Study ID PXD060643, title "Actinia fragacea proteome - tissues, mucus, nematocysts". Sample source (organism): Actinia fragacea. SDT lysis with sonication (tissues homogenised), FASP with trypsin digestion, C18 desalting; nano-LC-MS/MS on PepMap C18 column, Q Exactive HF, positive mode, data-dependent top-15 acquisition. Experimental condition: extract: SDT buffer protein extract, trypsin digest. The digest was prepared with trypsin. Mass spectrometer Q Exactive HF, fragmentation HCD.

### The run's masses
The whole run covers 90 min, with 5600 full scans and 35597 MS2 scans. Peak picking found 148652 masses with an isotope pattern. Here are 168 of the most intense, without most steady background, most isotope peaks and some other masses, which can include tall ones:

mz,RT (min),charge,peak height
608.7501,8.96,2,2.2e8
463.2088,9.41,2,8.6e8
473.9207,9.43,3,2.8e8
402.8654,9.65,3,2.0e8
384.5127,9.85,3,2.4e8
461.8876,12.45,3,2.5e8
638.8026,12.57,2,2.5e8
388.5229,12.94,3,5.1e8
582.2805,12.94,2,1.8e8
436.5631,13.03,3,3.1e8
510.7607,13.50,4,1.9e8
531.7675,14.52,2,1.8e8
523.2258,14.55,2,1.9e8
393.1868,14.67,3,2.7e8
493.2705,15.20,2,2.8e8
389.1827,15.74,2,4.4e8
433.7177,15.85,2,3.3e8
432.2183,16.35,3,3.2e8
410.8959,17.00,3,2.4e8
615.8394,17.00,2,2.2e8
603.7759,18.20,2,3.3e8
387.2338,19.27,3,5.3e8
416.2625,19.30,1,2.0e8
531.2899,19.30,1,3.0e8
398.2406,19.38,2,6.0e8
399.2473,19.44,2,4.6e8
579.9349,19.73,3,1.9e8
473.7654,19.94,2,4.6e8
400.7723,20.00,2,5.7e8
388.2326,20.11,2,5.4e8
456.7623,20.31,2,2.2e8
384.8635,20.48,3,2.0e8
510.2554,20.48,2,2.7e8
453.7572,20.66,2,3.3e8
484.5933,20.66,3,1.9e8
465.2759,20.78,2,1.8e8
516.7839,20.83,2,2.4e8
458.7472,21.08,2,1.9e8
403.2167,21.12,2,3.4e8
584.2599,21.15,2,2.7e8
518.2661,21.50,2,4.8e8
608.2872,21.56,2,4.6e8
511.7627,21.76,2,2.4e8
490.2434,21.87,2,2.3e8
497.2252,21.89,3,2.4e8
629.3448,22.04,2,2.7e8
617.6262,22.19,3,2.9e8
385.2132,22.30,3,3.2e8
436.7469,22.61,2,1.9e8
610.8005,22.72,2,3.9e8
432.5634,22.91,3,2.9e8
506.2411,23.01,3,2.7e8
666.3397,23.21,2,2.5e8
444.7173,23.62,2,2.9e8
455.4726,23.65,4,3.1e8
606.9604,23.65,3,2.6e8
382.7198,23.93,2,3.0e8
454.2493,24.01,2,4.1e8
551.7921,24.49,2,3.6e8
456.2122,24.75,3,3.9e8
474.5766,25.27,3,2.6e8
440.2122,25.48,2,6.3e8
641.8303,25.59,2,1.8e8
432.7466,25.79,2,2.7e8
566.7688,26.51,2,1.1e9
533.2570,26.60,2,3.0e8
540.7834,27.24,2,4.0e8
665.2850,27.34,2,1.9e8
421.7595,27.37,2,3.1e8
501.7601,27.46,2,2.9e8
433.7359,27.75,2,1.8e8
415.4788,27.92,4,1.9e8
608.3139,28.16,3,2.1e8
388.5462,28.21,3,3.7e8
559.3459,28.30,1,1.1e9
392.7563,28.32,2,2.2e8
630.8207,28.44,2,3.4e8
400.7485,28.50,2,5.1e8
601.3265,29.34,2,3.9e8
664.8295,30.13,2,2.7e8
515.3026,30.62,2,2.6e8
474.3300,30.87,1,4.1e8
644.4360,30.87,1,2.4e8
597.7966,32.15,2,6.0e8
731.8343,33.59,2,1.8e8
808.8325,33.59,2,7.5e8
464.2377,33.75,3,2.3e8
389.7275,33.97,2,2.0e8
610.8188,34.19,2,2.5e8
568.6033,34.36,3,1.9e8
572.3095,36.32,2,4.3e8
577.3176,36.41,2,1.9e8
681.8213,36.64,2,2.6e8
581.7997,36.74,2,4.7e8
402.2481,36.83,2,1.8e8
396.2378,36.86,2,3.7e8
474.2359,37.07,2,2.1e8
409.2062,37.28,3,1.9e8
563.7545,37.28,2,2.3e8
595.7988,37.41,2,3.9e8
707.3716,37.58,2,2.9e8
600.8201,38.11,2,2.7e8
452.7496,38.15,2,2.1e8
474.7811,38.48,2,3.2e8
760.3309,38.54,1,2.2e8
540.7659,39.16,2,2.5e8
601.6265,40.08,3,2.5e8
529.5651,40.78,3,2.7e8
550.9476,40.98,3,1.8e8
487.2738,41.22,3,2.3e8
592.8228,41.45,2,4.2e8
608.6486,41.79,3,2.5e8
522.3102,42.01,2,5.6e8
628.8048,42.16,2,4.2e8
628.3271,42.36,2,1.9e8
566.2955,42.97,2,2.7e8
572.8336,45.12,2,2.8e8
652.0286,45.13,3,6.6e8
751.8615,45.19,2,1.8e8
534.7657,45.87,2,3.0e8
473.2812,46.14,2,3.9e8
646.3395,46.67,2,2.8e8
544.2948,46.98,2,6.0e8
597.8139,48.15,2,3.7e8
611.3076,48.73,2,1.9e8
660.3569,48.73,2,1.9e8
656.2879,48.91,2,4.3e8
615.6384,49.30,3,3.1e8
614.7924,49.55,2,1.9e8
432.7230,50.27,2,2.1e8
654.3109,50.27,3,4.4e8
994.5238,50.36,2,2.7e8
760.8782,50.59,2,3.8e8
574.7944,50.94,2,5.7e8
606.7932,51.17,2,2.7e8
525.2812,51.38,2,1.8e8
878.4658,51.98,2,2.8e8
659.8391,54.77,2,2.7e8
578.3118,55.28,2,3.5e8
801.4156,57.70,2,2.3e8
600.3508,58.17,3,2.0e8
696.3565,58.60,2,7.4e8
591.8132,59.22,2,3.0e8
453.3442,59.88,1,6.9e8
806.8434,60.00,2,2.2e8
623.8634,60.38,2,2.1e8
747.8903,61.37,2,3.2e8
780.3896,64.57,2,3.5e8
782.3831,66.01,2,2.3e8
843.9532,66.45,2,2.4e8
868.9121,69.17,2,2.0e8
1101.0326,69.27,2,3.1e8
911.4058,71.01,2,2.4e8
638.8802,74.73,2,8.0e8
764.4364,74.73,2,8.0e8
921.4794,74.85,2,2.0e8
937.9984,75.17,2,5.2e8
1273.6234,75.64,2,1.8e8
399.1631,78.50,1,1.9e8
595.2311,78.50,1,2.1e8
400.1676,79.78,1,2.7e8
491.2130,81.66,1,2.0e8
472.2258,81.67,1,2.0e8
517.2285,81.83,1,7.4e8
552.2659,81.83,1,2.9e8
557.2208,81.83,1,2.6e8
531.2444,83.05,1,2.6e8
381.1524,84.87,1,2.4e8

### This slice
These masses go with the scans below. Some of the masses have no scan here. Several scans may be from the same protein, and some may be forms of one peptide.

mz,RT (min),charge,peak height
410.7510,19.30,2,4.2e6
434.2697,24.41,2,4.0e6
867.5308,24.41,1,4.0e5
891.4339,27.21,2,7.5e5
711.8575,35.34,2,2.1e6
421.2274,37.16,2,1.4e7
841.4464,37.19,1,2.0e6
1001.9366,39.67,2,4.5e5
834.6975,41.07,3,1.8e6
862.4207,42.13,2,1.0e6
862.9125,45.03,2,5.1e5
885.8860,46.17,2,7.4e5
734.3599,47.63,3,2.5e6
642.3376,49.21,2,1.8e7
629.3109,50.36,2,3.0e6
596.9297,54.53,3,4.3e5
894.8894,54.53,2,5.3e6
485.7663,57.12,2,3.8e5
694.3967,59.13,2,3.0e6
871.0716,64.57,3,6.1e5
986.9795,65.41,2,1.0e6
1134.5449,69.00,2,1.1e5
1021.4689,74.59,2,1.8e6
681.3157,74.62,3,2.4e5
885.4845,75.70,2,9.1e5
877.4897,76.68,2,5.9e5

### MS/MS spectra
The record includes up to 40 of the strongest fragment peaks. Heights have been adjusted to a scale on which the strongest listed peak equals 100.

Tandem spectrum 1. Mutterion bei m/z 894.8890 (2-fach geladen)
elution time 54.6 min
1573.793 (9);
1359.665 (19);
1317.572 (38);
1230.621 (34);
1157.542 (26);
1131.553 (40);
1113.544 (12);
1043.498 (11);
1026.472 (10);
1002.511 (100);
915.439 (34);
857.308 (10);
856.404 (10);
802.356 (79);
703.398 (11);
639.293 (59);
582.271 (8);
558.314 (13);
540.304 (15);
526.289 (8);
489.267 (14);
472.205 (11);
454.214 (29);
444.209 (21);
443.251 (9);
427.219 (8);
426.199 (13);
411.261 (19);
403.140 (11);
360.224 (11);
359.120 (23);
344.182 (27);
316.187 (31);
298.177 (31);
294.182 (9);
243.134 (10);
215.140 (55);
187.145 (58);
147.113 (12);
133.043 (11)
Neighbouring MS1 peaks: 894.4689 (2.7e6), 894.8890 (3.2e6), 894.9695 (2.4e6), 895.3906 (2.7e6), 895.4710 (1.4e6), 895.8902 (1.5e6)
Possible identities:
1. N[+0.9840]GEGLC[+57.0215]NQIYGQC[+57.0215]FK - very strong
Source protein: Riboflavin-binding protein-like (LOC116308411, A0A6P8J4S3, Actinia tenebrosa)
Assignments: y6 (802.356) | y5 (639.293) | y10 (1317.572) | y7 (915.439) | y3 (454.214) | y9 (1157.542) | b4 (359.120) | a5 (444.209) | y1 (147.113) | y8 (1043.498) | b5 (472.205) | C(cam) immonium (133.043) | int(C[+57.0215]NQ) (403.140) | y8-NH3 (1026.472) | b8-NH3 (857.308) | y2 (294.182) | y4 (582.271)

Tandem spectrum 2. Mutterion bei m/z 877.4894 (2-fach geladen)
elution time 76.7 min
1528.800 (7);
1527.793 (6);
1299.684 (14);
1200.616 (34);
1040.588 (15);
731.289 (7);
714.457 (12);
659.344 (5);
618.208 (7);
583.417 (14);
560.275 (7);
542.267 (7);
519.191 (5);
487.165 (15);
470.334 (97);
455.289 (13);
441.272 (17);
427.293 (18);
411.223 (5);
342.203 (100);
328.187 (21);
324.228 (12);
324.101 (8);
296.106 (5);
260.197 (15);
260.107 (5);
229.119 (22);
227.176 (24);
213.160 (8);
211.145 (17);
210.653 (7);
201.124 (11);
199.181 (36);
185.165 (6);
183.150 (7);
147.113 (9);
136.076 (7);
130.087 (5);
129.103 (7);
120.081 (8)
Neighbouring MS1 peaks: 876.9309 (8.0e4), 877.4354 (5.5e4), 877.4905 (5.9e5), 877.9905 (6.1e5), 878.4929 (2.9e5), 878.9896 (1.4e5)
Possible identities:
1. LLDLVC[+57.0215]YYMLPIIK - very strong
Source protein: Prosaposin-like (LOC116306814, A0A6P8IZZ5, Actinia tenebrosa)
Assignments: b3 (342.203) | y4 (470.334) | a2 (199.181) | y9 (1200.616) | b2 (227.176) | int(LD) (229.119) | int(DLV) (328.187) | a4 (427.293) | int(LP) (211.145) | int(LDLV) (441.272) | y8 (1040.588) | int(C[+57.0215]YY) (487.165) | y2 (260.197) | y5 (583.417) | y10 (1299.684) | b4 (455.289) | y6 (714.457) | int(LPI) (324.228) | int(LD-CO) (201.124) | y1 (147.113) | int(LV) (213.160) | int(C[+57.0215]Y) (324.101) | int(LP-CO) (183.150) | y1-H2O (129.103) | Y immonium (136.076) | y12 M+1 (1528.800) | int(C[+57.0215]YYM) (618.208) | int(LV-CO) (185.165) | y12 (1527.793) | y1-NH3 (130.087) | int(C[+57.0215]Y-CO) (296.106) | int(VC[+57.0215]) (260.107)

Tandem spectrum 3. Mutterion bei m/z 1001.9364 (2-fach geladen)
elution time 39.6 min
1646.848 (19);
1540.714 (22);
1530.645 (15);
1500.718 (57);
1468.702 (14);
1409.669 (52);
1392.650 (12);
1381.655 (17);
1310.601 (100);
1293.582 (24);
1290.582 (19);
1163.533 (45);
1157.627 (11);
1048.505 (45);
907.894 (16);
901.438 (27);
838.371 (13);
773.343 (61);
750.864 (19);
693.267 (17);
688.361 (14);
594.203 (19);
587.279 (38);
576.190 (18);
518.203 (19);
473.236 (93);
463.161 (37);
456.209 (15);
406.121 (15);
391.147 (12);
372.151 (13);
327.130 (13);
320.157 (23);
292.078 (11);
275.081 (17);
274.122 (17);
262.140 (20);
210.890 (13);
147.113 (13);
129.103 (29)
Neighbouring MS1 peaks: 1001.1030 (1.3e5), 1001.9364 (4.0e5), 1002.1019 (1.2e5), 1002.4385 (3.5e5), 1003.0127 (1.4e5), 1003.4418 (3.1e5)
Possible identities:
1. SSNC[+71.0371]MVFDFKGENPNDK - moderate
Source protein: Riboflavin-binding protein-like (LOC116308411, A0A6P8J4S3, Actinia tenebrosa), if the peptide is right
Assignments: y11 (1310.601) | y4 (473.236) | y7 (773.343) | y12 (1409.669) | y9 (1048.505) | y10 (1163.533) | y5 (587.279) | b4 (463.161) | y1-H2O (129.103) | y8 (901.438) | y11-NH3 (1293.582) | y13 (1540.714) | y2 (262.140) | b5 (594.203) | b5-H2O (576.190) | b6 (693.267) | y4-NH3 (456.209) | b13 (1530.645) | int(PND) (327.130) | y1 (147.113) | y12-NH3 (1392.650)

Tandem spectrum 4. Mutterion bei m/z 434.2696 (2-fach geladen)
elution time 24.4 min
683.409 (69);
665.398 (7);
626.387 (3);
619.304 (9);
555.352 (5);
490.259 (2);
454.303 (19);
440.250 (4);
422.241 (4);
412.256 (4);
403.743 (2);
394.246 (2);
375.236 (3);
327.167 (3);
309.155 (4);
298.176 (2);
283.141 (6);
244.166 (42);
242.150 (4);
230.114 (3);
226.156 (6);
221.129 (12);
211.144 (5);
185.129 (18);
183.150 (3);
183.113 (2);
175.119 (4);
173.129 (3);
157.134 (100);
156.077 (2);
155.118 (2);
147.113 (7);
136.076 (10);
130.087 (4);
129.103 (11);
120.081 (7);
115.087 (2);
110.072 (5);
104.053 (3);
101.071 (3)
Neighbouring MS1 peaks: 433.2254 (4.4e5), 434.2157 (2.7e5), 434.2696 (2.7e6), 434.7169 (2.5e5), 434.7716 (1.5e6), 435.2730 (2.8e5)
Possible identities:
1. AIGATPLPK - very strong
Source protein: T-complex protein 1 subunit theta (LOC116290694, A0A6P8HB09, Actinia tenebrosa)
Assignments: a2 (157.134) | y7 (683.409) | y2 (244.166) | y4 (454.303) | b2 (185.129) | y1-H2O (129.103) | y1 (147.113) | y7-H2O (665.398) | y2-H2O (226.156) | int(PL) (211.144) | y5 (555.352) | b3 (242.150) | y1-NH3 (130.087) | int(PL-CO) (183.150) | y6 (626.387) | int(GAT) (230.114) | int(GATP) (327.167)

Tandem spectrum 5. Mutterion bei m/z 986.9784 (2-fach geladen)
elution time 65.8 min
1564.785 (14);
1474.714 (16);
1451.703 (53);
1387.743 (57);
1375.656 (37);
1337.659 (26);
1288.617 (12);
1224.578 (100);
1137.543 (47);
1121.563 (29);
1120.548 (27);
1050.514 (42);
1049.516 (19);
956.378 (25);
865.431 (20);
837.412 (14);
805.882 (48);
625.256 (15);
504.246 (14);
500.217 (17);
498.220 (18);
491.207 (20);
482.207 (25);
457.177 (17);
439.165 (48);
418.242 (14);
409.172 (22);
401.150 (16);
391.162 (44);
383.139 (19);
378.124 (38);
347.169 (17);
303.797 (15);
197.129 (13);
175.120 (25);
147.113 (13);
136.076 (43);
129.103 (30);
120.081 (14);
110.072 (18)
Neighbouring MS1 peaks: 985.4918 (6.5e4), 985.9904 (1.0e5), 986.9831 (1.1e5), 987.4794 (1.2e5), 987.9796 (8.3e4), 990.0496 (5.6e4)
Possible identities:
1. SGYTINISSGQFNWSGVR - very strong
Source protein: Uncharacterized protein LOC116297774 (LOC116297774, A0A6P8I9T8, Actinia tenebrosa)
Assignments: y11 (1224.578) | y13 (1451.703) | y10 (1137.543) | b4-H2O (391.162) | Y immonium (136.076) | y9 (1050.514) | y12 (1337.659) | y1 (175.120) | b4 (409.172) | y7 (865.431) | F immonium (120.081) | y14 (1564.785) | b5-H2O (504.246) | y4 (418.242)

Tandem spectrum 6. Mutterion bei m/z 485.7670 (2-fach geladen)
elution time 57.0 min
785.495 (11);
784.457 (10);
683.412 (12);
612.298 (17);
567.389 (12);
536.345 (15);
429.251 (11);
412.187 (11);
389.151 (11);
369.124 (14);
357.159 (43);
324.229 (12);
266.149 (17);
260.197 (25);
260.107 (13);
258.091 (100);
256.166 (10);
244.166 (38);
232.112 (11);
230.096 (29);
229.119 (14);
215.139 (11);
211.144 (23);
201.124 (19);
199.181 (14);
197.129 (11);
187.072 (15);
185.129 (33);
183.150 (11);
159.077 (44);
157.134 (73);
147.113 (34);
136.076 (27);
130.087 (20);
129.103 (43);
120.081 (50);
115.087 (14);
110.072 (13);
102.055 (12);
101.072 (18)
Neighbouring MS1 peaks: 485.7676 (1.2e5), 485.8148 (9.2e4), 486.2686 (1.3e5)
Possible identities:
1. DATFYLLK - very strong
Source protein: Uncharacterized protein LOC116302026 isoform X1 (LOC116302026, A0A6P8IJJ3, Actinia tenebrosa)
Assignments: F immonium (120.081) | a2 (159.077) | y1-H2O (129.103) | y1 (147.113) | Y immonium (136.076) | y2 (260.197) | y1-NH3 (130.087) | y4 (536.345) | b2 (187.072) | y5 (683.412) | int(TFY) (412.187) | y6 (784.457)

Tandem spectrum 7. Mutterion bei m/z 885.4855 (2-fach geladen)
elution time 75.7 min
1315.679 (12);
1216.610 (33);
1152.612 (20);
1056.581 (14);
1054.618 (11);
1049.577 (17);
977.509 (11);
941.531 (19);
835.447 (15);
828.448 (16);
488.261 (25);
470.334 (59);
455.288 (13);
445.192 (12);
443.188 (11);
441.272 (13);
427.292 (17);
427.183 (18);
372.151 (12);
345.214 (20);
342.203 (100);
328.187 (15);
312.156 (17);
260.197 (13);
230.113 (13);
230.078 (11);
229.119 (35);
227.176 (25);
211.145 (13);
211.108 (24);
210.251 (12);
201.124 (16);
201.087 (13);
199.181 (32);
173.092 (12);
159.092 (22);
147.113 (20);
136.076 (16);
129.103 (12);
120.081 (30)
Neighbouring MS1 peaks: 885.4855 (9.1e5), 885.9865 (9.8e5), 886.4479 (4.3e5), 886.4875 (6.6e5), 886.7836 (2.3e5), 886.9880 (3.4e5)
Relative to scan 2, the neutral mass is about 15.99 Da heavier. Shared peaks include scan 2's b2, b3, b4, y1, y2 and y4. Shifted by that mass: that scan's y8 to 1056.581, y9 to 1216.610, y10 to 1315.679.
Possible identities:
1. LLDLVC[+57.0215]YYM[+15.9949]LPIIK - very strong
Source protein: Prosaposin-like (LOC116306814, A0A6P8IZZ5, Actinia tenebrosa)
Assignments: b3 (342.203) | y4 (470.334) | int(LD) (229.119) | y9 (1216.610) | a2 (199.181) | b2 (227.176) | y1 (147.113) | y9-CH4SO (1152.612) | a4 (427.292) | Y immonium (136.076) | int(LD-CO) (201.124) | int(DLV) (328.187) | y8 (1056.581) | int(LDLV) (441.272) | int(LP) (211.145) | y2 (260.197) | b4 (455.288) | y10 (1315.679) | y1-H2O (129.103)

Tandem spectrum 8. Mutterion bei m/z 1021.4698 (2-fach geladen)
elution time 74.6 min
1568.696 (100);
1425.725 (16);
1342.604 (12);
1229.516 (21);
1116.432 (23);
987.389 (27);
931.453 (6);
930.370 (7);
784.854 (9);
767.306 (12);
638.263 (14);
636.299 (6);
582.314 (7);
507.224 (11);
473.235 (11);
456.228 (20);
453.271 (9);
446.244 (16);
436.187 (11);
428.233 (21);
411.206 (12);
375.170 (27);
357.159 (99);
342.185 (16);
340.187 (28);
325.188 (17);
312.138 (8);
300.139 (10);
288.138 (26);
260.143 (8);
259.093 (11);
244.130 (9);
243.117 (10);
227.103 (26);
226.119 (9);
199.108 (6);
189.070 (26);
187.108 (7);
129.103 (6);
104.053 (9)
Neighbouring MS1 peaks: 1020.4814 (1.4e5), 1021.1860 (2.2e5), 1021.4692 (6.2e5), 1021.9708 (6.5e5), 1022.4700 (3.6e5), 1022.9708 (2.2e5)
Possible identities:
1. MGVSVPEIIEGYEMAC[+57.0215]EK - very strong
Source protein: T-complex protein 1 subunit theta (LOC116290694, A0A6P8HB09, Actinia tenebrosa)
Assignments: y13 (1568.696) | b4-H2O (357.159) | int(PEI) (340.187) | y8 (987.389) | b4 (375.170) | b2 (189.070) | int(PE) (227.103) | b3 (288.138) | y9 (1116.432) | y10 (1229.516) | b5-H2O (456.228) | y5 (638.263) | y11 (1342.604) | y6 (767.306) | y3 (436.187) | y4 (507.224) | int(GVS-H2O) (226.119) | int(GVS) (244.130) | y13(2+) (784.854) | M immonium (104.053) | int(PEII) (453.271) | a3 (260.143) | int(PEIIE) (582.314) | int(VS) (187.108) | y7 (930.370) | int(PE-CO) (199.108) | y1-H2O (129.103)

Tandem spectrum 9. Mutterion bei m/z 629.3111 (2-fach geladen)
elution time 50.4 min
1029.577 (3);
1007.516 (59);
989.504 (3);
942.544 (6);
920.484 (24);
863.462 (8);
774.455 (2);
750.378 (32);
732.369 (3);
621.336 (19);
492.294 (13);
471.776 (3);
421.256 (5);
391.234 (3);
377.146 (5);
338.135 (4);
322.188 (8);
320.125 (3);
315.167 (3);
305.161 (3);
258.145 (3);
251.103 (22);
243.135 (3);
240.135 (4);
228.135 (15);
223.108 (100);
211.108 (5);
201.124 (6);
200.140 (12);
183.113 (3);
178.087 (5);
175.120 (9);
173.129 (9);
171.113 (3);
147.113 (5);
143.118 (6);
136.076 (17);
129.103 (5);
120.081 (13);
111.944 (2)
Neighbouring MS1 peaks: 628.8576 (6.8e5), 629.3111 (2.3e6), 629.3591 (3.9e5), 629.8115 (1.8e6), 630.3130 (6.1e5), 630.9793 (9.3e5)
Possible identities:
1. SYSGLEEAVFR - very strong
Source protein: T-complex protein 1 subunit theta (LOC116290694, A0A6P8HB09, Actinia tenebrosa)
Assignments: a2 (223.108) | y9 (1007.516) | y6 (750.378) | y8 (920.484) | b2 (251.103) | y5 (621.336) | Y immonium (136.076) | F immonium (120.081) | y4 (492.294) | y1 (175.120) | y7 (863.462) | y2 (322.188) | int(GL-CO) (143.118) | b4-H2O (377.146) | y3 (421.256) | b3 (338.135) | int(SGL-H2O) (240.135) | int(GL) (171.113) | int(SGL) (258.145) | y6-H2O (732.369) | int(LE) (243.135) | y2-NH3 (305.161) | b3-H2O (320.125) | y9-H2O (989.504)

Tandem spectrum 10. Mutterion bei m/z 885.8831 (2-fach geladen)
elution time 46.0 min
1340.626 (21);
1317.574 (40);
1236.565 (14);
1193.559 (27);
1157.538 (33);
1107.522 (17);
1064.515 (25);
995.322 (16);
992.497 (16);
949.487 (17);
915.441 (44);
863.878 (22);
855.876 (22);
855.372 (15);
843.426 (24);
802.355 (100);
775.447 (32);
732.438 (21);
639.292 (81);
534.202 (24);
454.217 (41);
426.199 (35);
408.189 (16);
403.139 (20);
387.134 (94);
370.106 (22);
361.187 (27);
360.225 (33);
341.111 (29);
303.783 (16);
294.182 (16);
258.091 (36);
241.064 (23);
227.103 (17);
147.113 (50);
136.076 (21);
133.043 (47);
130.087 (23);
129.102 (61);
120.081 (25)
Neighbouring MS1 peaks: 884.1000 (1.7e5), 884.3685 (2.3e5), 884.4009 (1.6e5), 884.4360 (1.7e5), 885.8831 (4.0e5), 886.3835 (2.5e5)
Compared with scan 1, this peptide measures about 18.01 Da lighter. Recurring here: that scan's y1, y2, y3, y5, y6, y7 and y9. Moved by the same mass: scan 1's b4 to 341.111.
Possible identities:
1. N[-17.0265]GEGLC[+57.0215]NQIYGQC[+57.0215]FK - moderate
Source protein: Riboflavin-binding protein-like (LOC116308411, A0A6P8J4S3, Actinia tenebrosa), if the peptide is right
Assignments: y6 (802.355) | y5 (639.292) | y1-H2O (129.102) | y1 (147.113) | C(cam) immonium (133.043) | y7 (915.441) | y3 (454.217) | b12 (1317.574) | y9 (1157.538) | b4 (341.111) | F immonium (120.081) | y1-NH3 (130.087) | Y immonium (136.076) | int(C[+57.0215]NQ) (403.139) | y2 (294.182)

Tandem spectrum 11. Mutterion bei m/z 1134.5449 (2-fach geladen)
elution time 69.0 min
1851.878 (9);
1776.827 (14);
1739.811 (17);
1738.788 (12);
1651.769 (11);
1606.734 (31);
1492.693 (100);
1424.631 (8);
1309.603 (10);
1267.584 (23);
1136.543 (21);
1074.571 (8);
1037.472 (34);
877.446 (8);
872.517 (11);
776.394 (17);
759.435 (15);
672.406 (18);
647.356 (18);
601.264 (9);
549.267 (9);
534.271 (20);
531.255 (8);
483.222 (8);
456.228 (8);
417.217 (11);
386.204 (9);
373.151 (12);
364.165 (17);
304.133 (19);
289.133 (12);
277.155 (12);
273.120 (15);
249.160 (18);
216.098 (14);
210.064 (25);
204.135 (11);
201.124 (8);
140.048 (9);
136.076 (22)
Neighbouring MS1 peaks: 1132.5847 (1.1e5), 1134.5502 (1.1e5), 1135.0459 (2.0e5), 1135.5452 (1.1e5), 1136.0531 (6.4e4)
Possible identities: unidentified

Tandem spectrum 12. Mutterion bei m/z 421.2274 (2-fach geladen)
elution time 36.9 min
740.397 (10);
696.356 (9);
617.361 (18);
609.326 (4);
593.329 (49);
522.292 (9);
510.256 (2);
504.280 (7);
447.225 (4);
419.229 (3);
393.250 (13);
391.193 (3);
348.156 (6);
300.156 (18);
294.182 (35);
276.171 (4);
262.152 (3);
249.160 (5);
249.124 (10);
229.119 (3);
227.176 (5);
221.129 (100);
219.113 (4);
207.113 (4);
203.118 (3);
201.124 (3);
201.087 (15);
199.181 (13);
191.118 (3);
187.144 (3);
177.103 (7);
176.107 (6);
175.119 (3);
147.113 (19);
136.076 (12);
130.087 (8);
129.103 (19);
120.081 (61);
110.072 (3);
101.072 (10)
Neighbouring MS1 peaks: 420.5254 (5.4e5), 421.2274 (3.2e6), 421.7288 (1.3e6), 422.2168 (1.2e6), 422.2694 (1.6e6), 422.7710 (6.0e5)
Possible identities:
1. TFAEVFK - very strong
Source protein: Riboflavin-binding protein-like (LOC116308411, A0A6P8J4S3, Actinia tenebrosa)
Assignments: a2 (221.129) | F immonium (120.081) | y5 (593.329) | y2 (294.182) | y1-H2O (129.103) | y1 (147.113) | int(AEV) (300.156) | int(AE) (201.087) | y3 (393.250) | y6 (740.397) | b2 (249.124) | y4 (522.292) | y1-NH3 (130.087) | y4-H2O (504.280) | int(FAE) (348.156) | y2-H2O (276.171) | int(FA) (219.113) | int(FAEV) (447.225) | int(FA-CO) (191.118) | int(EV-CO) (201.124) | int(EV) (229.119)

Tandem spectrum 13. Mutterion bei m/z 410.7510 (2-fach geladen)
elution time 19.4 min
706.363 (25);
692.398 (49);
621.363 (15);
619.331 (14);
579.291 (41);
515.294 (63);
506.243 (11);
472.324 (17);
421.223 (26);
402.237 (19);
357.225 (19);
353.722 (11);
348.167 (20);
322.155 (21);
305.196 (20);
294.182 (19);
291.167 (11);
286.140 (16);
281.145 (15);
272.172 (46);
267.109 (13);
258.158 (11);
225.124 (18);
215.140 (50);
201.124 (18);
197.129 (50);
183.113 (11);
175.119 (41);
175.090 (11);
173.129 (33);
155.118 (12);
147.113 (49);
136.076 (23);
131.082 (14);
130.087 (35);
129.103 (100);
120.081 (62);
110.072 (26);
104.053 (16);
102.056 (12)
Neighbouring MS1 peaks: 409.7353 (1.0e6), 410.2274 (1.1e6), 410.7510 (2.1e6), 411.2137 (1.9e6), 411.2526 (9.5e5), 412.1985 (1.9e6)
Possible identities:
1. KAVDLFK - very strong
Source protein: Calcium-binding protein LPS1-alpha-like (LOC116299632, A0A6P8IDD9, Actinia tenebrosa)
Assignments: y1-H2O (129.103) | F immonium (120.081) | y6 (692.398) | y1 (147.113) | y1-NH3 (130.087) | y2 (294.182) | precursor-NH3(2+) (402.237) | int(AVD) (286.140) | y5 (621.363) | b2-NH3 (183.113)

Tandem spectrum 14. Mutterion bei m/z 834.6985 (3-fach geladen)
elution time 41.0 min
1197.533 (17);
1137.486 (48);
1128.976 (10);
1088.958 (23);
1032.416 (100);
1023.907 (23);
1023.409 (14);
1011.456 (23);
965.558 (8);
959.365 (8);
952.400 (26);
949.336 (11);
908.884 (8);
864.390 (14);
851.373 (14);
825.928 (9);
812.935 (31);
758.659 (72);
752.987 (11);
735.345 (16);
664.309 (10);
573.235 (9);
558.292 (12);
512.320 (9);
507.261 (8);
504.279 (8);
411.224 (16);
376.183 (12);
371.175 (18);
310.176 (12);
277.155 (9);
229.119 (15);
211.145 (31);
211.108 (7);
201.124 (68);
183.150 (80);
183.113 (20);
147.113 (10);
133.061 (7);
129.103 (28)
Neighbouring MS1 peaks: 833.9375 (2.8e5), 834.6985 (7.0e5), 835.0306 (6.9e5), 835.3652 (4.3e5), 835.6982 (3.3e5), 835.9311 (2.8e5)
Possible identities:
1. EVPIC[+57.0215]SN[+0.9840]TC[+57.0215]DQWFEAC[+57.0215]KNDK - moderate
2. EVPIC[+57.0215]SNTC[+57.0215]DQ[+0.9840]WFEAC[+57.0215]KNDK - very weak
Source protein: Riboflavin-binding protein-like (LOC116308411, A0A6P8J4S3, Actinia tenebrosa)
Assignments (first sequence): y16(2+) (1032.416) | int(PI-CO) (183.150) | a2 (201.124) | y18(2+) (1137.486) | int(PI) (211.145) | y1-H2O (129.103) | y15(2+) (952.400) | y8 (1011.456) | y16-H2O(2+) M+1 (1023.907) | y17(2+) (1088.958) | int(PIC[+57.0215]) (371.175) | y9 (1197.533) | y6 (735.345) | b2 (229.119) | y7 (864.390) | y16-H2O(2+) (1023.409) | y3 (376.183) | y5 (664.309) | y1 (147.113) | int(PIC[+57.0215]SN[+0.9840]) (573.235) | y4 (504.279) | y14(2+) (908.884) | b2-H2O (211.108)

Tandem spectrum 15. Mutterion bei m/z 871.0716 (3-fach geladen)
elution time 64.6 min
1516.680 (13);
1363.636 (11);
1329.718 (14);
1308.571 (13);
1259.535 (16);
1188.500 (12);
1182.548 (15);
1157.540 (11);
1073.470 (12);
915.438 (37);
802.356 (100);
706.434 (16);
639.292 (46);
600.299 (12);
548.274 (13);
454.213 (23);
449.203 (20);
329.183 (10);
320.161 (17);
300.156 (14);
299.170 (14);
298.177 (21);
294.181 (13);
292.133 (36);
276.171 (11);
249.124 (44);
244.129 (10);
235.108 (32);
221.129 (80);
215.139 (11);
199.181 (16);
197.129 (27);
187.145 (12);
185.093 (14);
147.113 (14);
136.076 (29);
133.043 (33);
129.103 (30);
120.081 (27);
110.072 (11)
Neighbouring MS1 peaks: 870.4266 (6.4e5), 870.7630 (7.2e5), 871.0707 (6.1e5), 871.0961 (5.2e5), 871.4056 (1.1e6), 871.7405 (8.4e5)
Relative to scan 1, this peptide measures about 822.43 Da heavier. Recurring here: scan 1's y1, y2, y3, y5, y6, y7 and y9.
Possible identities:
1. TFAEVFKN[+0.9840]GEGLC[+57.0215]NQIYGQC[+57.0215]FK - moderate
Source protein: Riboflavin-binding protein-like (LOC116308411, A0A6P8J4S3, Actinia tenebrosa), if the peptide is right
Assignments: y6 (802.356) | a2 (221.129) | y5 (639.292) | b2 (249.124) | y7 (915.438) | C(cam) immonium (133.043) | y1-H2O (129.103) | Y immonium (136.076) | F immonium (120.081) | y3 (454.213) | b4 (449.203) | b3 (320.161) | y1 (147.113) | int(AEV) (300.156) | b5 (548.274) | y2 (294.181) | y9 (1157.540) | y2-H2O (276.171) | int(KN[+0.9840]) (244.129)

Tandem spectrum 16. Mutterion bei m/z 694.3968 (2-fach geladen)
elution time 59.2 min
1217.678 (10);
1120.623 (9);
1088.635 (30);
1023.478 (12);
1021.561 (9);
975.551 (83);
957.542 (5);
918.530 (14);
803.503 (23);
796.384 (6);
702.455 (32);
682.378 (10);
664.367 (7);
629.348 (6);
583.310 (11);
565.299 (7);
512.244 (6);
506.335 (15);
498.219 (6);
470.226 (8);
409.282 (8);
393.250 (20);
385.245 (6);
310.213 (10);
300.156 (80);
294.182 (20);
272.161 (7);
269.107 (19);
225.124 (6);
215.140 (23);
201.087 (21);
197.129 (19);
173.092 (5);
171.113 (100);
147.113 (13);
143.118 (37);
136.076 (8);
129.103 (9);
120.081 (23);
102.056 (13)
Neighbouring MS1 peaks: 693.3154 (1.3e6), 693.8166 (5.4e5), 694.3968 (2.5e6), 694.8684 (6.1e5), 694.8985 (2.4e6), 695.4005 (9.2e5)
Possible identities:
1. VAEIGDTPVIVFK - very strong
Source protein: T-complex protein 1 subunit theta (LOC116290694, A0A6P8HB09, Actinia tenebrosa)
Assignments: b2 (171.113) | y9 (975.551) | b3 (300.156) | a2 (143.118) | y6 (702.455) | y10 (1088.635) | y7 (803.503) | F immonium (120.081) | int(AE) (201.087) | y3 (393.250) | y2 (294.182) | int(PV) (197.129) | y4 (506.335) | y8 (918.530) | E immonium (102.056) | y1 (147.113) | y11 (1217.678) | int(PVI) (310.213) | y1-H2O (129.103) | int(PVIV) (409.282) | a3 (272.161) | y9-H2O (957.542) | int(AE-CO) (173.092)

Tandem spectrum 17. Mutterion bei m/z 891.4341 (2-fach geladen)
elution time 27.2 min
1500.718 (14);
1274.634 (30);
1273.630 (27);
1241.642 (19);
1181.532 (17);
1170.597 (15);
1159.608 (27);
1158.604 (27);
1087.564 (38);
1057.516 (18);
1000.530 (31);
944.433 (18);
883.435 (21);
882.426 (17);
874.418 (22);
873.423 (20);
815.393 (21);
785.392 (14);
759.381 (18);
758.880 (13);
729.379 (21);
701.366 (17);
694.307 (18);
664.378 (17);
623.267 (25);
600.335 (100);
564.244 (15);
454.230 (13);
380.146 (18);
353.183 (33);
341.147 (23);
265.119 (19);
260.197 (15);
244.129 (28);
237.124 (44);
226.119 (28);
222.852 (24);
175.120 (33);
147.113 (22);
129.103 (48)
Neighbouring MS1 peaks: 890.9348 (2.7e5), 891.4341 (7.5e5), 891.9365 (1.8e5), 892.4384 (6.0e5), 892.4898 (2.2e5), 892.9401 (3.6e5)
Possible identities:
1. TYDKDASGTIEPNELK via the M+1 peak - very strong
Source protein: Calcium-binding protein LPS1-alpha-like (LOC116299632, A0A6P8IDD9, Actinia tenebrosa)
Assignments: y5 (600.335) | y1-H2O (129.103) | a2 (237.124) | y10 (1087.564) | y9 (1000.530) | y12 M+1 (1274.634) | int(DK) (244.129) | y11 M+1 (1159.608) | y11 (1158.604) | y12 (1273.630) | b5 (623.267) | int(EPN) (341.147) | y1 (147.113) | y6 (729.379) | b2 (265.119) | b3 (380.146) | b6 (694.307) | y14(2+) M+1 (759.381) | b11 (1181.532) | y13(2+) (701.366) | precursor-NH3(2+) (882.426) | y2 (260.197) | y14(2+) (758.880) | int(IEPN) (454.230)

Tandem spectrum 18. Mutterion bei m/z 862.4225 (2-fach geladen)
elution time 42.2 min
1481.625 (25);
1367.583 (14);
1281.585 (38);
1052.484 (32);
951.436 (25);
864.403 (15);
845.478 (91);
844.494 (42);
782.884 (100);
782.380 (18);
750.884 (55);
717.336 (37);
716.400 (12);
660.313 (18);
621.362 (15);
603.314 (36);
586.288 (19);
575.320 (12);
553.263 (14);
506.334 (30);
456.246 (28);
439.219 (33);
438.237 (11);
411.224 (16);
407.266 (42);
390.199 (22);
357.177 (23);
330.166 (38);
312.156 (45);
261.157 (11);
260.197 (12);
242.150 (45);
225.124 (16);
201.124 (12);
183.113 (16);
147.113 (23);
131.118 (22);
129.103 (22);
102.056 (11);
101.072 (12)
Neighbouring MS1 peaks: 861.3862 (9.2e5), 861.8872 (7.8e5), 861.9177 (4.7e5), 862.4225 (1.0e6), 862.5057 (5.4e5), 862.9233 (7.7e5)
Possible identities:
1. LSEITQTSFGPNGMNK - very strong
Source protein: T-complex protein 1 subunit theta (LOC116290694, A0A6P8HB09, Actinia tenebrosa)
Assignments: b3-H2O (312.156) | b3 (330.166) | y12 (1281.585) | y7 (717.336) | y10 (1052.484) | y9 (951.436) | y1 (147.113) | y1-H2O (129.103) | y6 (660.313) | b2-H2O (183.113) | y8 (864.403) | Q immonium (101.072) | b2 (201.124) | y2 (261.157) | E immonium (102.056)

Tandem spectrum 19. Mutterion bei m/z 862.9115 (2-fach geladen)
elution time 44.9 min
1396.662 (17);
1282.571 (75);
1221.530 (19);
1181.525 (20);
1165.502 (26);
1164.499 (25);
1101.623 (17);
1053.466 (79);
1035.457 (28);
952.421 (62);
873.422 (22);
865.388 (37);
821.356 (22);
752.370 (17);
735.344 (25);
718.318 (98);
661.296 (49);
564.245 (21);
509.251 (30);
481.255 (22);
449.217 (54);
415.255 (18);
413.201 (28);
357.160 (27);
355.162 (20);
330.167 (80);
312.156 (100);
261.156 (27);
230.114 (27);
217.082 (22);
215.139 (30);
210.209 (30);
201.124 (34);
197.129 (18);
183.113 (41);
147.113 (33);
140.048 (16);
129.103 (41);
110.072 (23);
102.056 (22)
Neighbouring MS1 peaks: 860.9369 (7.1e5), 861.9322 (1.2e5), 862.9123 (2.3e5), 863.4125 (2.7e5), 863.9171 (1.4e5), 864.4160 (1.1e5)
Against scan 18, this peptide measures about 0.98 Da heavier. The peaks in common include that scan's b2, b3, y1 and y2. Shifted by that mass: that scan's y6 to 661.296, y7 to 718.318, y8 to 865.388, y9 to 952.421, y10 to 1053.466.
Possible identities:
1. LSEITQTSFGPN[+0.9840]GMNK - very strong
Source protein: T-complex protein 1 subunit theta (LOC116290694, A0A6P8HB09, Actinia tenebrosa)
Assignments: b3-H2O (312.156) | y7 (718.318) | b3 (330.167) | y10 (1053.466) | y12 (1282.571) | y9 (952.421) | y4 (449.217) | y6 (661.296) | b2-H2O (183.113) | y1-H2O (129.103) | y8 (865.388) | b2 (201.124) | y1 (147.113) | int(IT) (215.139) | y10-H2O (1035.457) | y2 (261.156) | int(TQ) (230.114) | y11-NH3 M+1 (1165.502) | y11-NH3 (1164.499) | E immonium (102.056) | int(SE) (217.082) | y5 (564.245) | y11 (1181.525) | int(IT-H2O) (197.129)

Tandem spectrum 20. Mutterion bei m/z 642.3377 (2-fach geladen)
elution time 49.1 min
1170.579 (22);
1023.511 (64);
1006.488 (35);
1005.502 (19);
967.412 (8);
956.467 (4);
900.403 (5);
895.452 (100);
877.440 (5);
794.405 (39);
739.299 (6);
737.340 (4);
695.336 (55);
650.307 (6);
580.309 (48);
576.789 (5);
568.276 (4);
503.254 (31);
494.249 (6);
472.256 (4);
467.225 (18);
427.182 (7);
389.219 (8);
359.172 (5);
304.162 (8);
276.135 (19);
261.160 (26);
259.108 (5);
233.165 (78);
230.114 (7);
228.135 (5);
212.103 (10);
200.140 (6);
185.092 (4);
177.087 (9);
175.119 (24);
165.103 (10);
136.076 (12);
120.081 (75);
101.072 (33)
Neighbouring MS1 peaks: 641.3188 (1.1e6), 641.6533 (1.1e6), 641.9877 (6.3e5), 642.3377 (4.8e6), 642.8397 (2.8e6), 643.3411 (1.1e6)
Possible identities:
1. FFTAVEVTAGNK - weak
Source protein: Structural maintenance of chromosomes protein (LOC116301962, A0A6P8IKN2, Actinia tenebrosa), if the peptide is right
Assignments: b8 (895.452) | F immonium (120.081) | b10 (1023.511) | b6 (695.336) | b7 (794.405) | b10-H2O (1005.502) | b4 (467.225) | int(TAG-H2O) (212.103) | int(TAG) (230.114) | b8-H2O (877.440)

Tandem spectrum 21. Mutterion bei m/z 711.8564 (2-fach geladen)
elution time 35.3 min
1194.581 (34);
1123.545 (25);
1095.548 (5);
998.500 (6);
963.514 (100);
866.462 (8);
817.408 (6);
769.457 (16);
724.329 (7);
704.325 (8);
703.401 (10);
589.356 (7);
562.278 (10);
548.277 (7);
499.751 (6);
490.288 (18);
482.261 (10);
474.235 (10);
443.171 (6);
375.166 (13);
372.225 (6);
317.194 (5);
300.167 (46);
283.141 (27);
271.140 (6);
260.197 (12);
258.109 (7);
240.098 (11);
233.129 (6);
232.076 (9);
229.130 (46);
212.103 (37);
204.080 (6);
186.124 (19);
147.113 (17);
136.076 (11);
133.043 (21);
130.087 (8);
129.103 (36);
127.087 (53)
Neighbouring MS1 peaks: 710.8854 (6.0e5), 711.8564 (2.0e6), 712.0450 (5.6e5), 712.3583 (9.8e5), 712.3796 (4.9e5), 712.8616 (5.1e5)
Possible identities: unidentified

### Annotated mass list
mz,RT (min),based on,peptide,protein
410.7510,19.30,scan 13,KAVDLFK,Calcium-binding protein LPS1-alpha-like (A0A6P8IDD9)
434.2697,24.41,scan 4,AIGATPLPK,T-complex protein 1 subunit theta (A0A6P8HB09)
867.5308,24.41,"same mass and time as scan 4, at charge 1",AIGATPLPK,T-complex protein 1 subunit theta (A0A6P8HB09)
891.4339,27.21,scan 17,TYDKDASGTIEPNELK via the M+1 peak,Calcium-binding protein LPS1-alpha-like (A0A6P8IDD9)
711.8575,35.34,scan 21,no label,-
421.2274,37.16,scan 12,TFAEVFK,Riboflavin-binding protein-like (A0A6P8J4S3)
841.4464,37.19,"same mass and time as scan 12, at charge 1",TFAEVFK,Riboflavin-binding protein-like (A0A6P8J4S3)
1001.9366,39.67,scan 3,SSNC[+71.0371]MVFDFKGENPNDK (uncertain),"Riboflavin-binding protein-like (A0A6P8J4S3), if the peptide is right"
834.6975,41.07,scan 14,EVPIC[+57.0215]SN[+0.9840]TC[+57.0215]DQWFEAC[+57.0215]KNDK (uncertain),Riboflavin-binding protein-like (A0A6P8J4S3)
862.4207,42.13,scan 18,LSEITQTSFGPNGMNK,T-complex protein 1 subunit theta (A0A6P8HB09)
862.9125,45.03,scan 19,LSEITQTSFGPN[+0.9840]GMNK,T-complex protein 1 subunit theta (A0A6P8HB09)
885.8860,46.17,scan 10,N[-17.0265]GEGLC[+57.0215]NQIYGQC[+57.0215]FK (uncertain),"Riboflavin-binding protein-like (A0A6P8J4S3), if the peptide is right"
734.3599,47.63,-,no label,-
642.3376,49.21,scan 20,FFTAVEVTAGNK (uncertain),"Structural maintenance of chromosomes protein (A0A6P8IKN2), if the peptide is right"
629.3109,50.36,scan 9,SYSGLEEAVFR,T-complex protein 1 subunit theta (A0A6P8HB09)
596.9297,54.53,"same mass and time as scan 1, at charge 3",N[+0.9840]GEGLC[+57.0215]NQIYGQC[+57.0215]FK,Riboflavin-binding protein-like (A0A6P8J4S3)
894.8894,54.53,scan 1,N[+0.9840]GEGLC[+57.0215]NQIYGQC[+57.0215]FK,Riboflavin-binding protein-like (A0A6P8J4S3)
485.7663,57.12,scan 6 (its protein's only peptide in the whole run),DATFYLLK,Uncharacterized protein LOC116302026 isoform X1 (A0A6P8IJJ3) (rests on one peptide)
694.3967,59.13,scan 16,VAEIGDTPVIVFK,T-complex protein 1 subunit theta (A0A6P8HB09)
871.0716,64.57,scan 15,TFAEVFKN[+0.9840]GEGLC[+57.0215]NQIYGQC[+57.0215]FK (uncertain),"Riboflavin-binding protein-like (A0A6P8J4S3), if the peptide is right"
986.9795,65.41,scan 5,SGYTINISSGQFNWSGVR,Uncharacterized protein LOC116297774 (A0A6P8I9T8)
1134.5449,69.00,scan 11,no label,-
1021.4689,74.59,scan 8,MGVSVPEIIEGYEMAC[+57.0215]EK,T-complex protein 1 subunit theta (A0A6P8HB09)
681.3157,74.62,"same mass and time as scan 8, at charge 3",MGVSVPEIIEGYEMAC[+57.0215]EK,T-complex protein 1 subunit theta (A0A6P8HB09)
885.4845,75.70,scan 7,LLDLVC[+57.0215]YYM[+15.9949]LPIIK,Prosaposin-like (A0A6P8IZZ5)
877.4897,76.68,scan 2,LLDLVC[+57.0215]YYMLPIIK,Prosaposin-like (A0A6P8IZZ5)

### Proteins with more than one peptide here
- Scans 1, 12 and 14: 3 peptides of Riboflavin-binding protein-like (LOC116308411, A0A6P8J4S3, Actinia tenebrosa). These scans cover residues 7-26 and 54-75 of its 102 residues. Scans 3, 10 and 15 may belong here too.
- Scans 4, 8, 9, 16, 18 and 19: 5 peptides of T-complex protein 1 subunit theta (LOC116290694, A0A6P8HB09, Actinia tenebrosa). These scans cover residues 20-30, 38-53, 120-137, 326-334 and 351-363 of its 543 residues.
- Scans 13 and 17: 2 peptides of Calcium-binding protein LPS1-alpha-like (LOC116299632, A0A6P8IDD9, Actinia tenebrosa). These scans cover residues 239-261 of its 453 residues.